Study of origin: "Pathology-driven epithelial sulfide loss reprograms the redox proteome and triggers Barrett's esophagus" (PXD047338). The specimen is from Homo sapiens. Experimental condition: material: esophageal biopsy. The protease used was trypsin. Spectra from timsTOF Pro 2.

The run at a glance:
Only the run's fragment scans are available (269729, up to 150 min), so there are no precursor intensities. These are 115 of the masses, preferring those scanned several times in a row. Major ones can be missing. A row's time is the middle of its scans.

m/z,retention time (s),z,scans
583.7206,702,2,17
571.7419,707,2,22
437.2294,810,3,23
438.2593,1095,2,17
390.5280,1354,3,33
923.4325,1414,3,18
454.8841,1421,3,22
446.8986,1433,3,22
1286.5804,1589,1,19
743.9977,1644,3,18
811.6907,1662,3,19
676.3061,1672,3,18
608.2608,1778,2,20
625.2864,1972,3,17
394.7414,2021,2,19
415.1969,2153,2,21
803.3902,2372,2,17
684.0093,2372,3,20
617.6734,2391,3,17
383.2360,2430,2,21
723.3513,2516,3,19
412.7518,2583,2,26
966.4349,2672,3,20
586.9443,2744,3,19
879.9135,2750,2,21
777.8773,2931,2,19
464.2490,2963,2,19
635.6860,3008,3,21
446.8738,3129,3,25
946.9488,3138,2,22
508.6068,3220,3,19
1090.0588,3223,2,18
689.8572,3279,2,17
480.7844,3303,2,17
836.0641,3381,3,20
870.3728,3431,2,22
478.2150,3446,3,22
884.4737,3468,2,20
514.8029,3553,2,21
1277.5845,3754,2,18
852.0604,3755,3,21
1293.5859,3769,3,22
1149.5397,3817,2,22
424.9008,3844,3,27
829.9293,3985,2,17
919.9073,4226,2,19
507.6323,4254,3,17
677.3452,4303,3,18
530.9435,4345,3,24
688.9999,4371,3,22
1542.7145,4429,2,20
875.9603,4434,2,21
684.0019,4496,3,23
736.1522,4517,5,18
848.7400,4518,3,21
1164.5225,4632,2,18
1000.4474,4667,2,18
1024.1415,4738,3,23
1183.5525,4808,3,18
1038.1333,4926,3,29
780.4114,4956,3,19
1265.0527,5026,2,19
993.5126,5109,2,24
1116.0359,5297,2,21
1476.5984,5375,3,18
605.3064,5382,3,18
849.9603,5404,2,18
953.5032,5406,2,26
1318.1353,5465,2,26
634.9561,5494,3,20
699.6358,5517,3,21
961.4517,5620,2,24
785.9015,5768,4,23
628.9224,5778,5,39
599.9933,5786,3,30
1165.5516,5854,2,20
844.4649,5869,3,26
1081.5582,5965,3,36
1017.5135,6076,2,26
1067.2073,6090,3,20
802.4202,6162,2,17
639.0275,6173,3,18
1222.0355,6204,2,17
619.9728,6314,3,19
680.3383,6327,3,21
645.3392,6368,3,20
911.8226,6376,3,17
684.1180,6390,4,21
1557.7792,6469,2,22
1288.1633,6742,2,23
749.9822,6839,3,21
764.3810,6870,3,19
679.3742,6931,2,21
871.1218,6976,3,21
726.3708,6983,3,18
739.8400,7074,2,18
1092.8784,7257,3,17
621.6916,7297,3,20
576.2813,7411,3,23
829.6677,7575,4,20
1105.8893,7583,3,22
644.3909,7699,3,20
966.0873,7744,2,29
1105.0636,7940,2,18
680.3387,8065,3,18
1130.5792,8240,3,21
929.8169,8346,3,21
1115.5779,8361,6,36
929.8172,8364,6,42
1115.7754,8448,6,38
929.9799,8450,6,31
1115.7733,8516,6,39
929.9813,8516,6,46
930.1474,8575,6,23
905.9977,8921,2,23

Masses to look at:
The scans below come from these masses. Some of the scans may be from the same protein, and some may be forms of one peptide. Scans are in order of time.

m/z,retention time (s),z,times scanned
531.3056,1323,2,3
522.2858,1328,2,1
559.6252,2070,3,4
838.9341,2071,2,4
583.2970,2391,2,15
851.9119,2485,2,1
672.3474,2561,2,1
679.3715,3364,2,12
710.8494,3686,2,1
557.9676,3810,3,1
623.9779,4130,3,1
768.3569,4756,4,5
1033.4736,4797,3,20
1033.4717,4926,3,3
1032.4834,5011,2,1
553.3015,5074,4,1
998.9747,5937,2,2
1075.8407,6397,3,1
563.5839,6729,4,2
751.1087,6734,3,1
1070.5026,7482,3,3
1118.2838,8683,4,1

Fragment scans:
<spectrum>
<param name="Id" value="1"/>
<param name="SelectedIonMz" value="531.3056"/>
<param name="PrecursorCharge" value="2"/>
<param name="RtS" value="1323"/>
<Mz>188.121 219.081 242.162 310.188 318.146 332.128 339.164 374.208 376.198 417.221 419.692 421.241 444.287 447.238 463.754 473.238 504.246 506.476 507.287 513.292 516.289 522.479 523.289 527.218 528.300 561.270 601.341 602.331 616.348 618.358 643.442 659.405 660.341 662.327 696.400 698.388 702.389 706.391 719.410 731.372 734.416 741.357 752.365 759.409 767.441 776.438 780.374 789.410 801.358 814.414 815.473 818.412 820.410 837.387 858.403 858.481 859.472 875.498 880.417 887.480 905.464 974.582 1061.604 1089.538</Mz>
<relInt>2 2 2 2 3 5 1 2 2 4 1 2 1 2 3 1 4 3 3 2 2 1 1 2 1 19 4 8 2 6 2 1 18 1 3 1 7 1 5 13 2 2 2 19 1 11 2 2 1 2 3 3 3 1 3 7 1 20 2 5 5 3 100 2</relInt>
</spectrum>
Peak assignments: {"precursor": 1061.604, "y8": 875.498, "y7-17": 759.409, "y7": 776.438, "y8-17": 858.481, "y6-17": 702.389, "y5": 618.358, "y6": 719.410, "b9": 887.480, "y5-17": 601.341, "y9": 974.582}
Candidate: SVVGTSSLRR 0.99
From: Porphobilinogen deaminase (HMBS, P08397)

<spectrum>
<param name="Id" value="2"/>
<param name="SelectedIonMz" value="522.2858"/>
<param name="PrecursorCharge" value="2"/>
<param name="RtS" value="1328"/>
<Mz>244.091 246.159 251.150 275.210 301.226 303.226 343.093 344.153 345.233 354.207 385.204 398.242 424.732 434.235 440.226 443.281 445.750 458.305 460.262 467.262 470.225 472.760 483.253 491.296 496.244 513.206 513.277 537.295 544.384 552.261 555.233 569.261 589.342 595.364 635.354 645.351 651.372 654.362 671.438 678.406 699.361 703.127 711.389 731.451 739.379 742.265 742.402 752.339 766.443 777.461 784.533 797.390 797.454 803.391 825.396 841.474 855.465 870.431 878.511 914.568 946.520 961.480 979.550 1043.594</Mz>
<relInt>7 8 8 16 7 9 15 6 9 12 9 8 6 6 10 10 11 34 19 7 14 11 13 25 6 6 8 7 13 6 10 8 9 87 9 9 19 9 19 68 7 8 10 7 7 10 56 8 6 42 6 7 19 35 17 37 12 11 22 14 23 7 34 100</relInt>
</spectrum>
Peak assignments: {"y5": 595.364, "y6-64": 678.406, "y6": 742.402, "y7": 841.474, "y4": 458.305, "b6-64": 635.354, "y2": 246.159, "precursor-18^2": 513.277, "b6": 699.361}
Candidate: TTVM(ox)HLVAR 0.99
From: Ubiquitin-like protein 3 (UBL3, O95164)

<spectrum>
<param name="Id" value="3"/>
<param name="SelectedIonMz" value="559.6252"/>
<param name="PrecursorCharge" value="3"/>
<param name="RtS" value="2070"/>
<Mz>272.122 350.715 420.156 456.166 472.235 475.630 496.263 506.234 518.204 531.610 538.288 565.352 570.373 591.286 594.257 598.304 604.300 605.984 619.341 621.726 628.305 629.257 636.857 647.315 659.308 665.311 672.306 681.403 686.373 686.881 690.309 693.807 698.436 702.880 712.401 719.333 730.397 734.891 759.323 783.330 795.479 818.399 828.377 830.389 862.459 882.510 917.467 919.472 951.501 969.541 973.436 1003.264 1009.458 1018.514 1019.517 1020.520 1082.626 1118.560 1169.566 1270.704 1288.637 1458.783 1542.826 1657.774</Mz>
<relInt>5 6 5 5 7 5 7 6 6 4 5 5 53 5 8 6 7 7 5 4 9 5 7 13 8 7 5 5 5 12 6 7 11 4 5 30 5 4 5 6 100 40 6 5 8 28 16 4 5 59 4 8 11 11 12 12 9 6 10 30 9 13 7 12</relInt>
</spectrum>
Peak assignments: {"y7": 795.479, "y9": 969.541, "y5": 570.373, "y12": 1270.704, "y8": 882.510, "y14": 1458.783, "y10": 1082.626, "b7-18": 690.309, "precursor-64^3": 538.288, "y6-17": 681.403, "y13^2": 686.373, "SSP internal": 272.122}
Candidate: AM(ox)STTSISSPQPGKLR 0.99
From: Drebrin-like protein (DBNL, Q9UJU6)
Probable co-eluting peptide: VTVVDVNESR (2+), giving y5 604.300, y6 719.333, y7 818.399, y8 917.467, y9 1018.514

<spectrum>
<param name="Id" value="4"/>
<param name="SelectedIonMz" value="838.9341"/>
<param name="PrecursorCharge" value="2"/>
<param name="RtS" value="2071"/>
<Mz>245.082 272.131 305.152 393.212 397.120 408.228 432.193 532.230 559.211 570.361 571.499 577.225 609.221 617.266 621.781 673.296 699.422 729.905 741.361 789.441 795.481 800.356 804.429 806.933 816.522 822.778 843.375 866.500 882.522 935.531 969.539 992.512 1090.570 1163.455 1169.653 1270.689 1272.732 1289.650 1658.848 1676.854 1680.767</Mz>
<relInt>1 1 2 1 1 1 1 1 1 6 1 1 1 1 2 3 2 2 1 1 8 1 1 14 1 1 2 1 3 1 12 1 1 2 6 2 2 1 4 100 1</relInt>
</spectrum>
Same neutral mass as scan 3, at another charge and at about the same time. Recurring here: scan 3's y5, y7, y8, y9 and y12.
Peak assignments: {"precursor": 1676.854, "precursor-64^2": 806.933, "y9": 969.539, "y7": 795.481, "y5": 570.361, "y11": 1169.653, "y8": 882.522, "y14^2": 729.905, "y12": 1270.689, "b6-18": 577.225}
Candidate: AM(ox)STTSISSPQPGKLR 0.90
From: Drebrin-like protein (DBNL, Q9UJU6)

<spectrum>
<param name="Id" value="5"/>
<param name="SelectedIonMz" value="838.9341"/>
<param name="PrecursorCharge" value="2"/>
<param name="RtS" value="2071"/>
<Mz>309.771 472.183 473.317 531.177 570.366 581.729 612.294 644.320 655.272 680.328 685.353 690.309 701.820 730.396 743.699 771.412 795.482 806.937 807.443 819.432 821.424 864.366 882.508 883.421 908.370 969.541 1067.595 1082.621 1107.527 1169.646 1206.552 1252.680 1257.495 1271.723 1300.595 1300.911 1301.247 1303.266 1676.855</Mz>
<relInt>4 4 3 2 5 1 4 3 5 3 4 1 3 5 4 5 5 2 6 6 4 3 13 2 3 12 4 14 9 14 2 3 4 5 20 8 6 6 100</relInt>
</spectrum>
The same precursor as scan 4 and at about the same time. The peaks in common include that scan's y5, y7, y8, y9 and y11.
Peak assignments: {"precursor": 1676.855, "y10": 1082.621, "y11": 1169.646, "y8": 882.508, "y9": 969.541, "y7": 795.482, "y5": 570.366, "b7-64": 644.320, "y12-18": 1252.680, "b9-18": 864.366, "y4": 473.317, "b7-18": 690.309}
Candidate: AM(ox)STTSISSPQPGKLR 0.90
From: Drebrin-like protein (DBNL, Q9UJU6)

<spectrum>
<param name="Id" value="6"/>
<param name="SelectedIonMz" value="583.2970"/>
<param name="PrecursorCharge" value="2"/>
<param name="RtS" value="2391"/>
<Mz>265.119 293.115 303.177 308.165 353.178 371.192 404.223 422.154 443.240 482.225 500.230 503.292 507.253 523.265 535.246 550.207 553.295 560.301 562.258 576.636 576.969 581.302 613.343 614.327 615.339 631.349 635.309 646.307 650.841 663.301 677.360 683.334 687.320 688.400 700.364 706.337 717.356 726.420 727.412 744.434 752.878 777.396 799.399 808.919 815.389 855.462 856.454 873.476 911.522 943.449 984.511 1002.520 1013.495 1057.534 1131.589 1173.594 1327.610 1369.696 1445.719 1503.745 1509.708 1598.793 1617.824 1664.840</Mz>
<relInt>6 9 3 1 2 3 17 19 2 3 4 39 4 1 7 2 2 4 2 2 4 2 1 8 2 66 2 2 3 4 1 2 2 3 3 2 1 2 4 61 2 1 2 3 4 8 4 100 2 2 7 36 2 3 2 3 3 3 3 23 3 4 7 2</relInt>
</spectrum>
Peak assignments: {"y8": 873.476, "y6": 631.349, "y7": 744.434, "y5": 503.292, "y9": 1002.520, "b3": 422.154, "y4": 404.223, "b2": 293.115, "y6-17": 614.327, "y8-18": 855.462, "y9-18": 984.511, "a2": 265.119, "y7-17": 727.412, "y8-17": 856.454, "EELQ internal": 500.230, "b5": 663.301, "y3": 303.177, "ELQ internal": 371.192, "y7-18": 726.420, "ELQ-18 internal": 353.178, "y6-18": 613.343}
Candidate: YEELQVTAGR 0.99
From: Keratin, type II cytoskeletal 6A (KRT6A, P02538) (or a close relative), a common contaminant

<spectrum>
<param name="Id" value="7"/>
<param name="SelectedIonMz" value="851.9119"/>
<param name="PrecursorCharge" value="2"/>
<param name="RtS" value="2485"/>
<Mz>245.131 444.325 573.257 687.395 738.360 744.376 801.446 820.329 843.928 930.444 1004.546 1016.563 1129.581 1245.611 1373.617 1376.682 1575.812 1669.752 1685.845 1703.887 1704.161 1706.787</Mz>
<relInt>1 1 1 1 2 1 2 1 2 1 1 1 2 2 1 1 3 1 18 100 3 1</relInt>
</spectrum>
Peak assignments: {"y13^2": 738.360, "y7": 801.446, "y11": 1245.611, "y9": 1016.563, "y6": 687.395, "y4": 444.325, "b5": 573.257}
Candidate: NLTEDNSQNQDLIAK 0.90
From: Ataxin-10 (ATXN10, Q9UBB4)

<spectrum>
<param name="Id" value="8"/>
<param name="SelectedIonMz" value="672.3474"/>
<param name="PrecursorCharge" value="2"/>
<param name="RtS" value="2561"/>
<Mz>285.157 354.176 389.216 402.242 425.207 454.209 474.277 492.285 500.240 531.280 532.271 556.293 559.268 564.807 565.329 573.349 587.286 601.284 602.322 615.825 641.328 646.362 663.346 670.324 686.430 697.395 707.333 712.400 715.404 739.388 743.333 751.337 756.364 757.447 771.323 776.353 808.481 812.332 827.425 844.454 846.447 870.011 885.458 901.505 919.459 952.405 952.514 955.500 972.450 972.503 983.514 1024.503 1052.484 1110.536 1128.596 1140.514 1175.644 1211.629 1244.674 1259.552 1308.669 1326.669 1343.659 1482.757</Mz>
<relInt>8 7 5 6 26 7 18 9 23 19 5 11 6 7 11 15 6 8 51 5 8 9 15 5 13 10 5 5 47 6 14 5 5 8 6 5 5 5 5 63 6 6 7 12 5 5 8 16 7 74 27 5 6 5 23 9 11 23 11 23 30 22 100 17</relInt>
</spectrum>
Peak assignments: {"y8": 972.503, "y7": 844.454, "y5": 602.322, "y6": 715.404, "y10-18": 1211.629, "y9": 1128.596, "b4": 500.240, "y4": 531.280, "precursor-18^2": 663.346, "y9-17^2": 556.293, "y6-18": 697.395, "y9^2": 564.807, "b3-18": 354.176, "y3": 402.242, "y7-17": 827.425}
Candidate: NTK(fo)QEIAEINR 0.90
From: Keratin, type II cytoskeletal 6A (KRT6A, P02538) (or a close relative), a common contaminant

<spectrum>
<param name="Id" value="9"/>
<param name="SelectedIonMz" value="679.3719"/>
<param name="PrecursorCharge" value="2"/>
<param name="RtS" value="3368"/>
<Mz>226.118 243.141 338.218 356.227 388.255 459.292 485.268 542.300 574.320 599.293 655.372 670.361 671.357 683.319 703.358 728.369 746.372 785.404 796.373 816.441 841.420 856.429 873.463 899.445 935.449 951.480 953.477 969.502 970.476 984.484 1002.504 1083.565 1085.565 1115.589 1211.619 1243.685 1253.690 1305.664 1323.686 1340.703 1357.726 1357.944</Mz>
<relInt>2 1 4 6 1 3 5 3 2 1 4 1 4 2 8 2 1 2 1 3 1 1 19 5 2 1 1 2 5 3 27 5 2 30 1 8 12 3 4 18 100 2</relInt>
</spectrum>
Peak assignments: {"precursor": 1357.726, "y10": 1115.589, "y9": 1002.504, "y8": 873.463, "y11": 1243.685, "y6": 703.358, "b3": 356.227, "b4": 485.268, "b8": 899.445, "b9": 970.476, "b10": 1083.565, "b6": 655.372, "b3-18": 338.218, "y4": 459.292, "y7": 816.441, "y9-18": 984.484, "b2-17": 226.118, "y5": 574.320, "b11": 1211.619, "b2": 243.141, "y8-17": 856.429, "precursor-18^2": 670.361, "y3": 388.255}
Candidate: NKLEGLEDALQK 0.99
From: Keratin, type II cytoskeletal 6A (KRT6A, P02538) (or a close relative), a common contaminant

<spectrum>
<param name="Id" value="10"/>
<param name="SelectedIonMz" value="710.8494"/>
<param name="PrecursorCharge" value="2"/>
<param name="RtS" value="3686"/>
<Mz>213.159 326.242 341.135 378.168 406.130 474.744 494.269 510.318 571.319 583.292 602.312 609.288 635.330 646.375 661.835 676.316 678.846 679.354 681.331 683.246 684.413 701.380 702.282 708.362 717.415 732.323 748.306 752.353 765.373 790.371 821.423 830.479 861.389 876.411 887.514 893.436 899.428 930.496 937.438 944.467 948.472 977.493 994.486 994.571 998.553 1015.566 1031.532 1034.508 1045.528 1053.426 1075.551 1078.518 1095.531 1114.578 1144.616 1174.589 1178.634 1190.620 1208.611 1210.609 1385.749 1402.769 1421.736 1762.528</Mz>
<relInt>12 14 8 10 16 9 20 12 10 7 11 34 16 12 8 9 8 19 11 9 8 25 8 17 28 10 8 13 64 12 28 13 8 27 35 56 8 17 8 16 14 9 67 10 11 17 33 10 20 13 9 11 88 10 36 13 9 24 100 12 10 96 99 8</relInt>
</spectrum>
Peak assignments: {"y11": 1144.616, "y9": 887.514, "y7": 717.415, "y10": 1015.566, "b3": 406.130, "y6": 646.375, "y10-17": 998.553}
Candidate: M(ox)EEQGLADASLLK 0.85
From: Ataxin-10 (ATXN10, Q9UBB4)

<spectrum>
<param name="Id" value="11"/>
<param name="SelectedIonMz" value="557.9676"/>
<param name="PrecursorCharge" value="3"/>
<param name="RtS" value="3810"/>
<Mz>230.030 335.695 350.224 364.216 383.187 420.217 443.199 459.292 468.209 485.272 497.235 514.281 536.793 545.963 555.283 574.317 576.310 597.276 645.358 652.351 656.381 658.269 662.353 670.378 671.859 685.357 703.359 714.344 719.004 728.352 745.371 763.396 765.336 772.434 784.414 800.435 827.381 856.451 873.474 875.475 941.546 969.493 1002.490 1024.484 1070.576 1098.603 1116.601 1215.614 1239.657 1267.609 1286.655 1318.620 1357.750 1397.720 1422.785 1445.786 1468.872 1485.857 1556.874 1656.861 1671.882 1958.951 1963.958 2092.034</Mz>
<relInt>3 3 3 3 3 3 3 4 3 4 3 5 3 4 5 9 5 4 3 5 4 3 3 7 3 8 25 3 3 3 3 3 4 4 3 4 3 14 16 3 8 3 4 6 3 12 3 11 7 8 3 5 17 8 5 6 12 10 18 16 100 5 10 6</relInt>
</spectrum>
Compared with scan 9, the neutral mass is about 314.15 Da heavier. The peaks in common include that scan's y4, y5, y6 and y8. Shifted by that mass: scan 9's b3 to 670.378 (b6 here), b10 to 1397.720 (b13 here).
Peak assignments: {"precursor": 1671.882, "y6": 703.359, "y14": 1556.874, "y12": 1357.750, "y8": 873.474, "b8": 856.451, "y5": 574.317, "b12-17": 1267.609, "b13": 1397.720, "y6-18": 685.357, "b6": 670.378, "y4": 459.292, "b9^2": 485.272, "b14^2": 763.396, "b8-17^2": 420.217, "b6^2": 335.695}
Candidate: DAKNKLEGLEDALQK 0.99
From: Keratin, type II cytoskeletal 6A (KRT6A, P02538) (or a close relative), a common contaminant

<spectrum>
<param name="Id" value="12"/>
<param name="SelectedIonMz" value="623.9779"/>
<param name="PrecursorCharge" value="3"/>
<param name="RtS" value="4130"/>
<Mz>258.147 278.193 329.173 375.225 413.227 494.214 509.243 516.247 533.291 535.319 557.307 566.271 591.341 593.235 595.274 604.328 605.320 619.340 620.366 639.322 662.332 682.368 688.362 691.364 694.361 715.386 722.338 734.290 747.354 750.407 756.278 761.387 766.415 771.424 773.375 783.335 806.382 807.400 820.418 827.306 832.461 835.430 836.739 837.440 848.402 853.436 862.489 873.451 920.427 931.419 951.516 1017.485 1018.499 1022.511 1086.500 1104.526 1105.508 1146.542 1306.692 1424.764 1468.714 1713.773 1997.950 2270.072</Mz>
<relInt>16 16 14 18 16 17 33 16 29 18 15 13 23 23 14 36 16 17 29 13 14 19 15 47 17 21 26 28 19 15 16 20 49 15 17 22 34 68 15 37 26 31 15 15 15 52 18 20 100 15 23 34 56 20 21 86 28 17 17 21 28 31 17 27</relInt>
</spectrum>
Peak assignments: {"y9": 920.427, "y11": 1104.526, "b7": 853.436, "b6": 766.415, "y7": 691.364, "y6": 604.328, "y10": 1017.485, "y8": 806.382, "y10^2": 509.243, "b7-18": 835.430, "y5": 533.291, "y11-18": 1086.500, "y14-18^2": 747.354, "b5": 619.340, "y5-18^2": 258.147}
Candidate: TKEFLFSPNDSASDIAK 0.99
From: Ubiquitin-like protein 3 (UBL3, O95164)

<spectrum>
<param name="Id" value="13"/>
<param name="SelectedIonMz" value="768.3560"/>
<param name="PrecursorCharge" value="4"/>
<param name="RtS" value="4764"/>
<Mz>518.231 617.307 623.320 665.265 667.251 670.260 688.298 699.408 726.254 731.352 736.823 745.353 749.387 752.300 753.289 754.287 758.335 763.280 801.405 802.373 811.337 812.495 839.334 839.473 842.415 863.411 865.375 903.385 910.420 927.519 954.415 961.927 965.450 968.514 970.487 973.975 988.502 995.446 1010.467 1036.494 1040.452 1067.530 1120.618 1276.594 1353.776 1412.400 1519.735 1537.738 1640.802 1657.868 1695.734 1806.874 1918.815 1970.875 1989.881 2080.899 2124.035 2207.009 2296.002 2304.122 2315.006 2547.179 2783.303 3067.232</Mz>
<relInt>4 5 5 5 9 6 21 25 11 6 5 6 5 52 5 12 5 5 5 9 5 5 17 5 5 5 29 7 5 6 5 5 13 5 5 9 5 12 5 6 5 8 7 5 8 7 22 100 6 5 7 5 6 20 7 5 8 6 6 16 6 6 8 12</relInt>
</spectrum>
Peak assignments: {"y6": 752.300, "y7": 865.375, "y6-64": 688.298, "b18-18^2": 995.446, "b18-18": 1989.881, "y5": 665.265, "b8": 863.411, "b16^2": 910.420, "y11-18^2": 617.307, "y4": 518.231}
Candidate: ALYDAELSQM(ox)QTHISDTSVVLSM(ox)DNNR 0.35
From: Keratin, type II cytoskeletal 6A (KRT6A, P02538) (or a close relative), a common contaminant, if the peptide is right

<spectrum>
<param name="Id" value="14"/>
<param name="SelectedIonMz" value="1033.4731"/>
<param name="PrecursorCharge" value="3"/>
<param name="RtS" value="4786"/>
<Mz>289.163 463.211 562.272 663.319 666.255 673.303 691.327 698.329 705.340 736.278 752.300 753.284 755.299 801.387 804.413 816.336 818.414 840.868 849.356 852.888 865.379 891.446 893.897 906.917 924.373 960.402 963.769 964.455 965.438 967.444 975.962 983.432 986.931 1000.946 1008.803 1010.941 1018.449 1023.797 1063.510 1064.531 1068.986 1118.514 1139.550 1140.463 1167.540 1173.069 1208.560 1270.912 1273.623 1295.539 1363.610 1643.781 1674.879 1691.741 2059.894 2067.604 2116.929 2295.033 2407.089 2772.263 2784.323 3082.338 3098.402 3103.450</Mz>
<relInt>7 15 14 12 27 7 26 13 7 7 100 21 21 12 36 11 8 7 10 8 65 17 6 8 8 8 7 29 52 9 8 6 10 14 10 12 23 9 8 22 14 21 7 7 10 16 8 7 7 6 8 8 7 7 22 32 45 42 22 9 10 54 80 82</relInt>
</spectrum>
Peak assignments: nothing assigned
Candidate: none found

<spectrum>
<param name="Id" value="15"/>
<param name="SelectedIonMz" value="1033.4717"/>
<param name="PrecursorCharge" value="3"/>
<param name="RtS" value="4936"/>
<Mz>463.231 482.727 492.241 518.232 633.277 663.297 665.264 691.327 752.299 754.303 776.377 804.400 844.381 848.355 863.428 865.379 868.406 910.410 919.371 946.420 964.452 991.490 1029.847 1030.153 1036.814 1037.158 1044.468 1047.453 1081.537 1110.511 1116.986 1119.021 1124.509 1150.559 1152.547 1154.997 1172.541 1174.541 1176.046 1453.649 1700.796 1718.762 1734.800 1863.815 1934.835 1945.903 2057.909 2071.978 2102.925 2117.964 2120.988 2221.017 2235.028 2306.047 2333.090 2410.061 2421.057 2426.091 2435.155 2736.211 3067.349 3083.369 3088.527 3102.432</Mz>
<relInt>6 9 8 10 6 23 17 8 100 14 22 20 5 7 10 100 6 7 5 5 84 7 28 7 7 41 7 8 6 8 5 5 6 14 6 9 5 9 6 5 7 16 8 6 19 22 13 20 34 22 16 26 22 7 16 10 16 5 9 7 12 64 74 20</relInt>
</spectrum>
Peak assignments: {"y7": 865.379, "y6": 752.299, "y8": 964.452, "b19-17": 2117.964, "y5": 665.264, "y10": 1150.559, "y4": 518.232, "y8^2": 482.727, "y7-17": 848.355, "y13": 1453.649}
Candidate: TLYDAELS(fo)QMQSHISDTSVVLSM(ox)DNNR 0.10; or TLYDAELSQMQS(fo)HISDTSVVLSM(ox)DNNR 0.10; or (fo)-TLYDAELSQMQSHISDTSVVLSM(ox)DNNR 0.10; or T(fo)LYDAELSQMQSHISDTSVVLSM(ox)DNNR 0.05
These differ only in where the modification sits.
From: Keratin, type II cytoskeletal 3 (KRT3, P12035) (or a close relative), a common contaminant, if the peptide is right

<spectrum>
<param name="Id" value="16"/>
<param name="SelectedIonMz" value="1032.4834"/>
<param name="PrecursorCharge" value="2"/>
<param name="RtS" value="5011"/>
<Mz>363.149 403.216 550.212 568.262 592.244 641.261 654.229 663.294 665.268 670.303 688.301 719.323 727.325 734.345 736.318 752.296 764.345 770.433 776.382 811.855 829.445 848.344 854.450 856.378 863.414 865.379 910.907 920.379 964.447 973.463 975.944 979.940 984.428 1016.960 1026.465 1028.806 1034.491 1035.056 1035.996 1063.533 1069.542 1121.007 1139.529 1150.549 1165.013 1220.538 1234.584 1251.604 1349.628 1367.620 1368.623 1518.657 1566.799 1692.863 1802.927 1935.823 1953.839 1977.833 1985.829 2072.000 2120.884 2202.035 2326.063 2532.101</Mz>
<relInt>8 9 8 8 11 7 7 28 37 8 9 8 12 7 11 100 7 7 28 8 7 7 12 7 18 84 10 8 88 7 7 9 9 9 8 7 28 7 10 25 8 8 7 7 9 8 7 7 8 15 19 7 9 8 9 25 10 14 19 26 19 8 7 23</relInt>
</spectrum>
Peak assignments: {"y6": 752.296, "y8": 964.447, "y7": 865.379, "y5": 665.268, "y9": 1063.533, "y13^2": 727.325, "y6-64": 688.301, "y10": 1150.549, "y11": 1251.604, "y7-17": 848.344, "y11-17": 1234.584}
Candidate: MQTHISDTSVVLSM(ox)DNNR 0.85
From: Keratin, type II cytoskeletal 6A (KRT6A, P02538) (or a close relative), a common contaminant

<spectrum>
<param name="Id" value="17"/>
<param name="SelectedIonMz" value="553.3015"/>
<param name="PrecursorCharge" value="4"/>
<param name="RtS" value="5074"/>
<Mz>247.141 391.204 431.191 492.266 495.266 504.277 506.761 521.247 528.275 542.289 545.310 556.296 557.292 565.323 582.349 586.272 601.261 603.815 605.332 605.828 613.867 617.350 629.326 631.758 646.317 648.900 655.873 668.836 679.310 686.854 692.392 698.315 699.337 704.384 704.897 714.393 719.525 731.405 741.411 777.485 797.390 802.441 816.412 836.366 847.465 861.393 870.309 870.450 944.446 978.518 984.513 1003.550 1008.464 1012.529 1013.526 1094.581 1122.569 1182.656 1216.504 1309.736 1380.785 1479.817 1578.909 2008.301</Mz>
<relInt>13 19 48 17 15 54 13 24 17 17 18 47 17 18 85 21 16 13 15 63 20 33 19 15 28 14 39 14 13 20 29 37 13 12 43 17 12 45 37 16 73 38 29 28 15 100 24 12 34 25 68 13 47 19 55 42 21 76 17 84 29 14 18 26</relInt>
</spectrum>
Peak assignments: {"b11": 1309.736, "b10^2": 605.828, "y4": 504.277, "b9^2": 556.296, "y6": 731.405, "b12^2": 704.897, "b9-17": 1094.581, "y7": 802.441, "y5": 617.350, "b8^2": 492.266, "b13": 1479.817}
Candidate: KALEIYQHQVVVANILESR 0.90
From: Phosphopantothenate--cysteine ligase (PPCS, Q9HAB8)

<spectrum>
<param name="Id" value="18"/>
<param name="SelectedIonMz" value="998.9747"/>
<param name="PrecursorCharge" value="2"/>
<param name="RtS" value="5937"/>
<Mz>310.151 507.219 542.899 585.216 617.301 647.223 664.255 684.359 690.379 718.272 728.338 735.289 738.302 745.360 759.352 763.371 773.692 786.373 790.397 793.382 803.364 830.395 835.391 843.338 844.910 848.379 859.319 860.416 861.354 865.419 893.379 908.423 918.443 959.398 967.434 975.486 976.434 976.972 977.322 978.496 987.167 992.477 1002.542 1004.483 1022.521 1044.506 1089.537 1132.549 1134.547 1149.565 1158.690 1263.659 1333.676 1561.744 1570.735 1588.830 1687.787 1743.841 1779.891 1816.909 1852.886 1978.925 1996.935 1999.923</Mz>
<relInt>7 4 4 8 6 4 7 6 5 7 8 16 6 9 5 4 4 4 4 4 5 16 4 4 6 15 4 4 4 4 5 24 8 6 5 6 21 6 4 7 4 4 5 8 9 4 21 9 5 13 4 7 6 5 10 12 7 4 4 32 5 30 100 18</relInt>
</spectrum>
Peak assignments: {"precursor": 1996.935, "y7": 908.423, "b9": 976.434, "b7": 735.289, "b8": 848.379, "y9": 1149.565, "b14-18": 1570.735, "y6": 745.360, "y6-17": 728.338, "y8-17": 1004.483, "b15": 1687.787, "b7-17": 718.272, "b6": 664.255, "y5": 617.301, "y11": 1333.676, "b13^2": 759.352, "b6-17": 647.223}
Candidate: AGNYEEALQLYQHAVQY 0.99
From: Vacuolar protein sorting-associated protein 4B (VPS4B, O75351)

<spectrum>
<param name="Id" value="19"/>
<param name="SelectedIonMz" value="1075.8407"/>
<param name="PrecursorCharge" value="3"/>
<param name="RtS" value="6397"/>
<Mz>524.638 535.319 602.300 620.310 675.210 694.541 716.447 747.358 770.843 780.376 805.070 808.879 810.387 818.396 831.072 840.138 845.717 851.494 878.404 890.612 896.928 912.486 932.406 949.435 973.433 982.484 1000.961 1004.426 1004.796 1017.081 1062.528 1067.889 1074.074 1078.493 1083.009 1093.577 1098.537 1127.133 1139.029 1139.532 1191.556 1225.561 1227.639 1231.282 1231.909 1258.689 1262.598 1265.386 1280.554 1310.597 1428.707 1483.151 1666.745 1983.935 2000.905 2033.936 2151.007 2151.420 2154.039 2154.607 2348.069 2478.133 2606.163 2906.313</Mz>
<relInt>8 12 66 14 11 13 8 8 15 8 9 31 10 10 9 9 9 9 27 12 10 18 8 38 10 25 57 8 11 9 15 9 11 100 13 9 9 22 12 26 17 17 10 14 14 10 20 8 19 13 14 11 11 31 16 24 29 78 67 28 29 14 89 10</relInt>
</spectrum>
Peak assignments: {"y9": 1078.493, "b24": 2606.163, "y5-18": 602.300, "y19^2": 1000.961, "b8": 949.435, "y15^2": 808.879, "b22": 2348.069, "y7": 878.404, "b21^2+i": 1139.532, "y11": 1262.598, "y10": 1191.556, "b10": 1225.561, "y19": 2000.905, "b9": 1062.528, "y5": 620.310, "b21^2": 1139.029, "b15": 1666.745, "b18-18^2": 973.433, "b8-17": 932.406, "y14^2": 780.376}
Candidate: KSDLFQDDLYPDTAGPEAALEAEEW(ox)VSGR 0.35
From: Coronin-1B (CORO1B, Q9BR76), if the peptide is right

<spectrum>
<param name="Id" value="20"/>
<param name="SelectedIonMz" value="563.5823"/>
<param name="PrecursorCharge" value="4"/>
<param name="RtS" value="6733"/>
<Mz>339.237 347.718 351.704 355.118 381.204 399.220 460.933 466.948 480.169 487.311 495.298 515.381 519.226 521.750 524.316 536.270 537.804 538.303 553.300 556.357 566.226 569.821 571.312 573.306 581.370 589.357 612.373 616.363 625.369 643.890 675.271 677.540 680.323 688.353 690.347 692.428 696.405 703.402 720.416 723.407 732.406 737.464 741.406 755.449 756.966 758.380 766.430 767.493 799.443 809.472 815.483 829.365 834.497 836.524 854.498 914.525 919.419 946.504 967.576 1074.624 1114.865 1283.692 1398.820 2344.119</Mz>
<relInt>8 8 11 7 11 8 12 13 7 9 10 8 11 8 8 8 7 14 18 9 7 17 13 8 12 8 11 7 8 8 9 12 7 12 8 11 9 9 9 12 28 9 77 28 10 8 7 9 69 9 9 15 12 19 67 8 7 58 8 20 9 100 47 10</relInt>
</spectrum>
Peak assignments: {"b7": 741.406, "y7": 799.443, "b8": 854.498, "y8": 946.504, "y9": 1074.624, "b5-18": 553.300, "b5": 571.312, "b7-18": 723.407, "y6^2": 351.704, "PIKFPH internal": 720.416, "b10-17^2": 524.316, "b11^2": 589.357, "b9": 967.576, "PIK internal": 339.237, "y9^2": 537.804}
Candidate: EALKEAVILPIKFPHLFTGK 0.90
From: Vacuolar protein sorting-associated protein 4B (VPS4B, O75351) (or a close relative)

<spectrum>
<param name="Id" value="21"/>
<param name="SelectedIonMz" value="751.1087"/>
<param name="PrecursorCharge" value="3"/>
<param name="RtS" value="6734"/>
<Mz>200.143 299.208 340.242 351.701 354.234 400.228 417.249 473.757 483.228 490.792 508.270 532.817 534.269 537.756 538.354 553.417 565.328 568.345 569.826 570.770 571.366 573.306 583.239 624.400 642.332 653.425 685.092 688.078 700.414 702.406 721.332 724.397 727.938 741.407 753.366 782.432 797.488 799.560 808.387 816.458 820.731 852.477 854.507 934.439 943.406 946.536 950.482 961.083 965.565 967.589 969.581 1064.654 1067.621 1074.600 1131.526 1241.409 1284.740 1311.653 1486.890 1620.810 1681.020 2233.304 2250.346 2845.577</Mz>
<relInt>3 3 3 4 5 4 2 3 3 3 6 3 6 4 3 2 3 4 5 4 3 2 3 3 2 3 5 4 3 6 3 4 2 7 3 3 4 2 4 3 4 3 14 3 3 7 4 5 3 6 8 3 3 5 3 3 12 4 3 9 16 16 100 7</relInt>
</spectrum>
Same neutral mass as scan 20, at another charge and at about the same time. Shared peaks include that scan's b7, b8, b9, y6^2 and y9.
Peak assignments: {"y15": 1681.020, "b8": 854.507, "y11": 1284.740, "y17^2": 969.581, "b7": 741.407, "b9": 967.589, "y6": 702.406, "y9": 1074.600, "y17-17^2": 961.083, "y7^2": 400.228, "b7-17": 724.397, "y6^2": 351.701, "b10": 1064.654, "y7-17": 782.432, "b17-17^2": 965.565, "y8^2": 473.757, "y5": 565.328, "b10^2": 532.817}
Candidate: EALKEAVILPIKFPHLFTGK 0.99
From: Vacuolar protein sorting-associated protein 4B (VPS4B, O75351) (or a close relative)

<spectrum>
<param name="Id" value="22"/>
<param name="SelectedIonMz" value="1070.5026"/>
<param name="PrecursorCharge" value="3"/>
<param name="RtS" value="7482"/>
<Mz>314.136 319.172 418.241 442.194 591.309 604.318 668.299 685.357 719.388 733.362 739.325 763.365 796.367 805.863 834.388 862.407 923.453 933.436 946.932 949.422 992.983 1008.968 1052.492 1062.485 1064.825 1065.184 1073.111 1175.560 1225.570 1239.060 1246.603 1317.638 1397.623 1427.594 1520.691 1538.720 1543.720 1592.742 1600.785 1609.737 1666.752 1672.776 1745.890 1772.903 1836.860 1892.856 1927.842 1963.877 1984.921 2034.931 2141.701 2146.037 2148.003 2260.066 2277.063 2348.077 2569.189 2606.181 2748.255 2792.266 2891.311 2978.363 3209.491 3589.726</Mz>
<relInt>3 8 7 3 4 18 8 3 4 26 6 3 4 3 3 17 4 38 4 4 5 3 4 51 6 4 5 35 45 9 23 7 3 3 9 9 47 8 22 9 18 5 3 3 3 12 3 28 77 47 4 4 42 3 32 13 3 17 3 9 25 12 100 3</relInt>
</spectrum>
Peak assignments: {"precursor": 3209.491, "y19": 1984.921, "y9": 1062.485, "b19": 2034.931, "y14": 1543.720, "b10": 1225.570, "b20": 2148.003, "y8": 933.436, "y10": 1175.560, "b21": 2277.063, "b18": 1963.877, "y6": 733.362, "b26": 2891.311, "y11": 1246.603, "y15": 1600.785, "b15": 1666.752, "y5": 604.318, "y7": 862.407, "b24": 2606.181, "b22": 2348.077, "b27": 2978.363, "b17": 1892.856, "b13-18": 1520.691, "b14": 1609.737, "b13": 1538.720, "b25": 2792.266, "b23^2": 1239.060, "y3": 319.172, "y12": 1317.638, "y4": 418.241, "precursor-17^3": 1064.825, "y19^2": 992.983, "b5": 591.309, "b8": 949.422, "b17^2": 946.932, "b14-18^2": 796.367, "b7": 834.388, "b21-17": 2260.066, "y25-18": 2748.255, "b19-18^2": 1008.968, "y14-18^2": 763.365, "PDTAG internal": 442.194, "b3-17": 314.136}
Candidate: KSDLFQDDLYPDTAGPEAALEAEEWVSGR 0.99
From: Coronin-1B (CORO1B, Q9BR76)

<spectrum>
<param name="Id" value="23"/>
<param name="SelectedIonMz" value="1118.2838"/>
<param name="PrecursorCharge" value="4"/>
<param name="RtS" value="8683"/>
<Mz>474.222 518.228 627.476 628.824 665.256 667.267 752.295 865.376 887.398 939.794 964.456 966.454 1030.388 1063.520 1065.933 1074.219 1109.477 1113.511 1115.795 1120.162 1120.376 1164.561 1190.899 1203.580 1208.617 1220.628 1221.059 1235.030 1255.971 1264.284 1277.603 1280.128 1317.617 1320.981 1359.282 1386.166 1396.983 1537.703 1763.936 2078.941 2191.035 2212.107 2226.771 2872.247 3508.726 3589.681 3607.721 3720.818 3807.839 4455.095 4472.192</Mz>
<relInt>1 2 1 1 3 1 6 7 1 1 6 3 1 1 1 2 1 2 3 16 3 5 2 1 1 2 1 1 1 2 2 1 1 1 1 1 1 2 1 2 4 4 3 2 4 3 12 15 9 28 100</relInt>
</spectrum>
Peak assignments: {"y7": 865.376, "y6": 752.295, "y8": 964.456, "b9-18": 966.454, "y5": 665.256, "y4": 518.228, "y9": 1063.520, "y8-17^2": 474.222, "y16-17^2": 887.398}
Candidate: VDALIDEIDFLRTLYDAELSQMQSHISDTSVVLSM(ox)DNNR 0.60
From: Keratin, type II cytoskeletal 3 (KRT3, P12035) (or a close relative), a common contaminant, if the peptide is right

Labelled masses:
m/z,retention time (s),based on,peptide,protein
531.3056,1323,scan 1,SVVGTSSLRR,HMBS
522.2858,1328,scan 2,TTVM(ox)HLVAR,UBL3
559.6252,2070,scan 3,AM(ox)STTSISSPQPGKLR,DBNL
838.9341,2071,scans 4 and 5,AM(ox)STTSISSPQPGKLR,DBNL
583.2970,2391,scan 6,YEELQVTAGR,"KRT6A (or a close relative), a contaminant"
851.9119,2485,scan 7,NLTEDNSQNQDLIAK,ATXN10
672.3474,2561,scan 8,NTK(fo)QEIAEINR,"KRT6A (or a close relative), a contaminant"
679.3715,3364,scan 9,NKLEGLEDALQK,"KRT6A (or a close relative), a contaminant"
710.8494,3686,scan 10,M(ox)EEQGLADASLLK,ATXN10
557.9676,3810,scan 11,DAKNKLEGLEDALQK,"KRT6A (or a close relative), a contaminant"
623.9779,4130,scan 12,TKEFLFSPNDSASDIAK,UBL3
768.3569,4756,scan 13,ALYDAELSQM(ox)QTHISDTSVVLSM(ox)DNNR (only a guess),"KRT6A (or a close relative), a contaminant, if the peptide is right"
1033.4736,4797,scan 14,unlabelled,-
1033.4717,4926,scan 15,TLYDAELS(fo)QMQSHISDTSVVLSM(ox)DNNR (only a guess),"KRT3 (or a close relative), a contaminant, if the peptide is right"
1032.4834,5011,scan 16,MQTHISDTSVVLSM(ox)DNNR,"KRT6A (or a close relative), a contaminant"
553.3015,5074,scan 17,KALEIYQHQVVVANILESR,PPCS
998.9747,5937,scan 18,AGNYEEALQLYQHAVQY,VPS4B
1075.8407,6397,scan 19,KSDLFQDDLYPDTAGPEAALEAEEW(ox)VSGR (only a guess),"CORO1B, if the peptide is right"
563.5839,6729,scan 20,EALKEAVILPIKFPHLFTGK,VPS4B (or a close relative)
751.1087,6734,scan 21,EALKEAVILPIKFPHLFTGK,VPS4B (or a close relative)
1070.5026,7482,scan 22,KSDLFQDDLYPDTAGPEAALEAEEWVSGR,CORO1B
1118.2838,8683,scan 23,VDALIDEIDFLRTLYDAELSQMQSHISDTSVVLSM(ox)DNNR (uncertain),"KRT3 (or a close relative), a contaminant, if the peptide is right"

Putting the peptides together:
- Scans 2 and 12: 2 peptides of Ubiquitin-like protein 3 (UBL3, O95164). These scans cover residues 21-37 and 83-91 of its 117 residues.
- Scans 6, 8, 9, 11 and 16: 5 peptides of Keratin, type II cytoskeletal 6A (KRT6A, P02538), a common contaminant. These scans cover residues 309-326, 360-369, 376-386 and 422-436 of its 564 residues. Each could also come from a close relative. Scan 13 may belong here too.
- Scans 7 and 10: 2 peptides of Ataxin-10 (ATXN10, Q9UBB4). These scans cover residues 424-451 of its 475 residues.
- Scans 18, 20 and 21: 2 peptides of Vacuolar protein sorting-associated protein 4B (VPS4B, O75351). These scans cover residues 24-40 and 144-163 of its 444 residues. 1 of the peptides could also come from a close relative.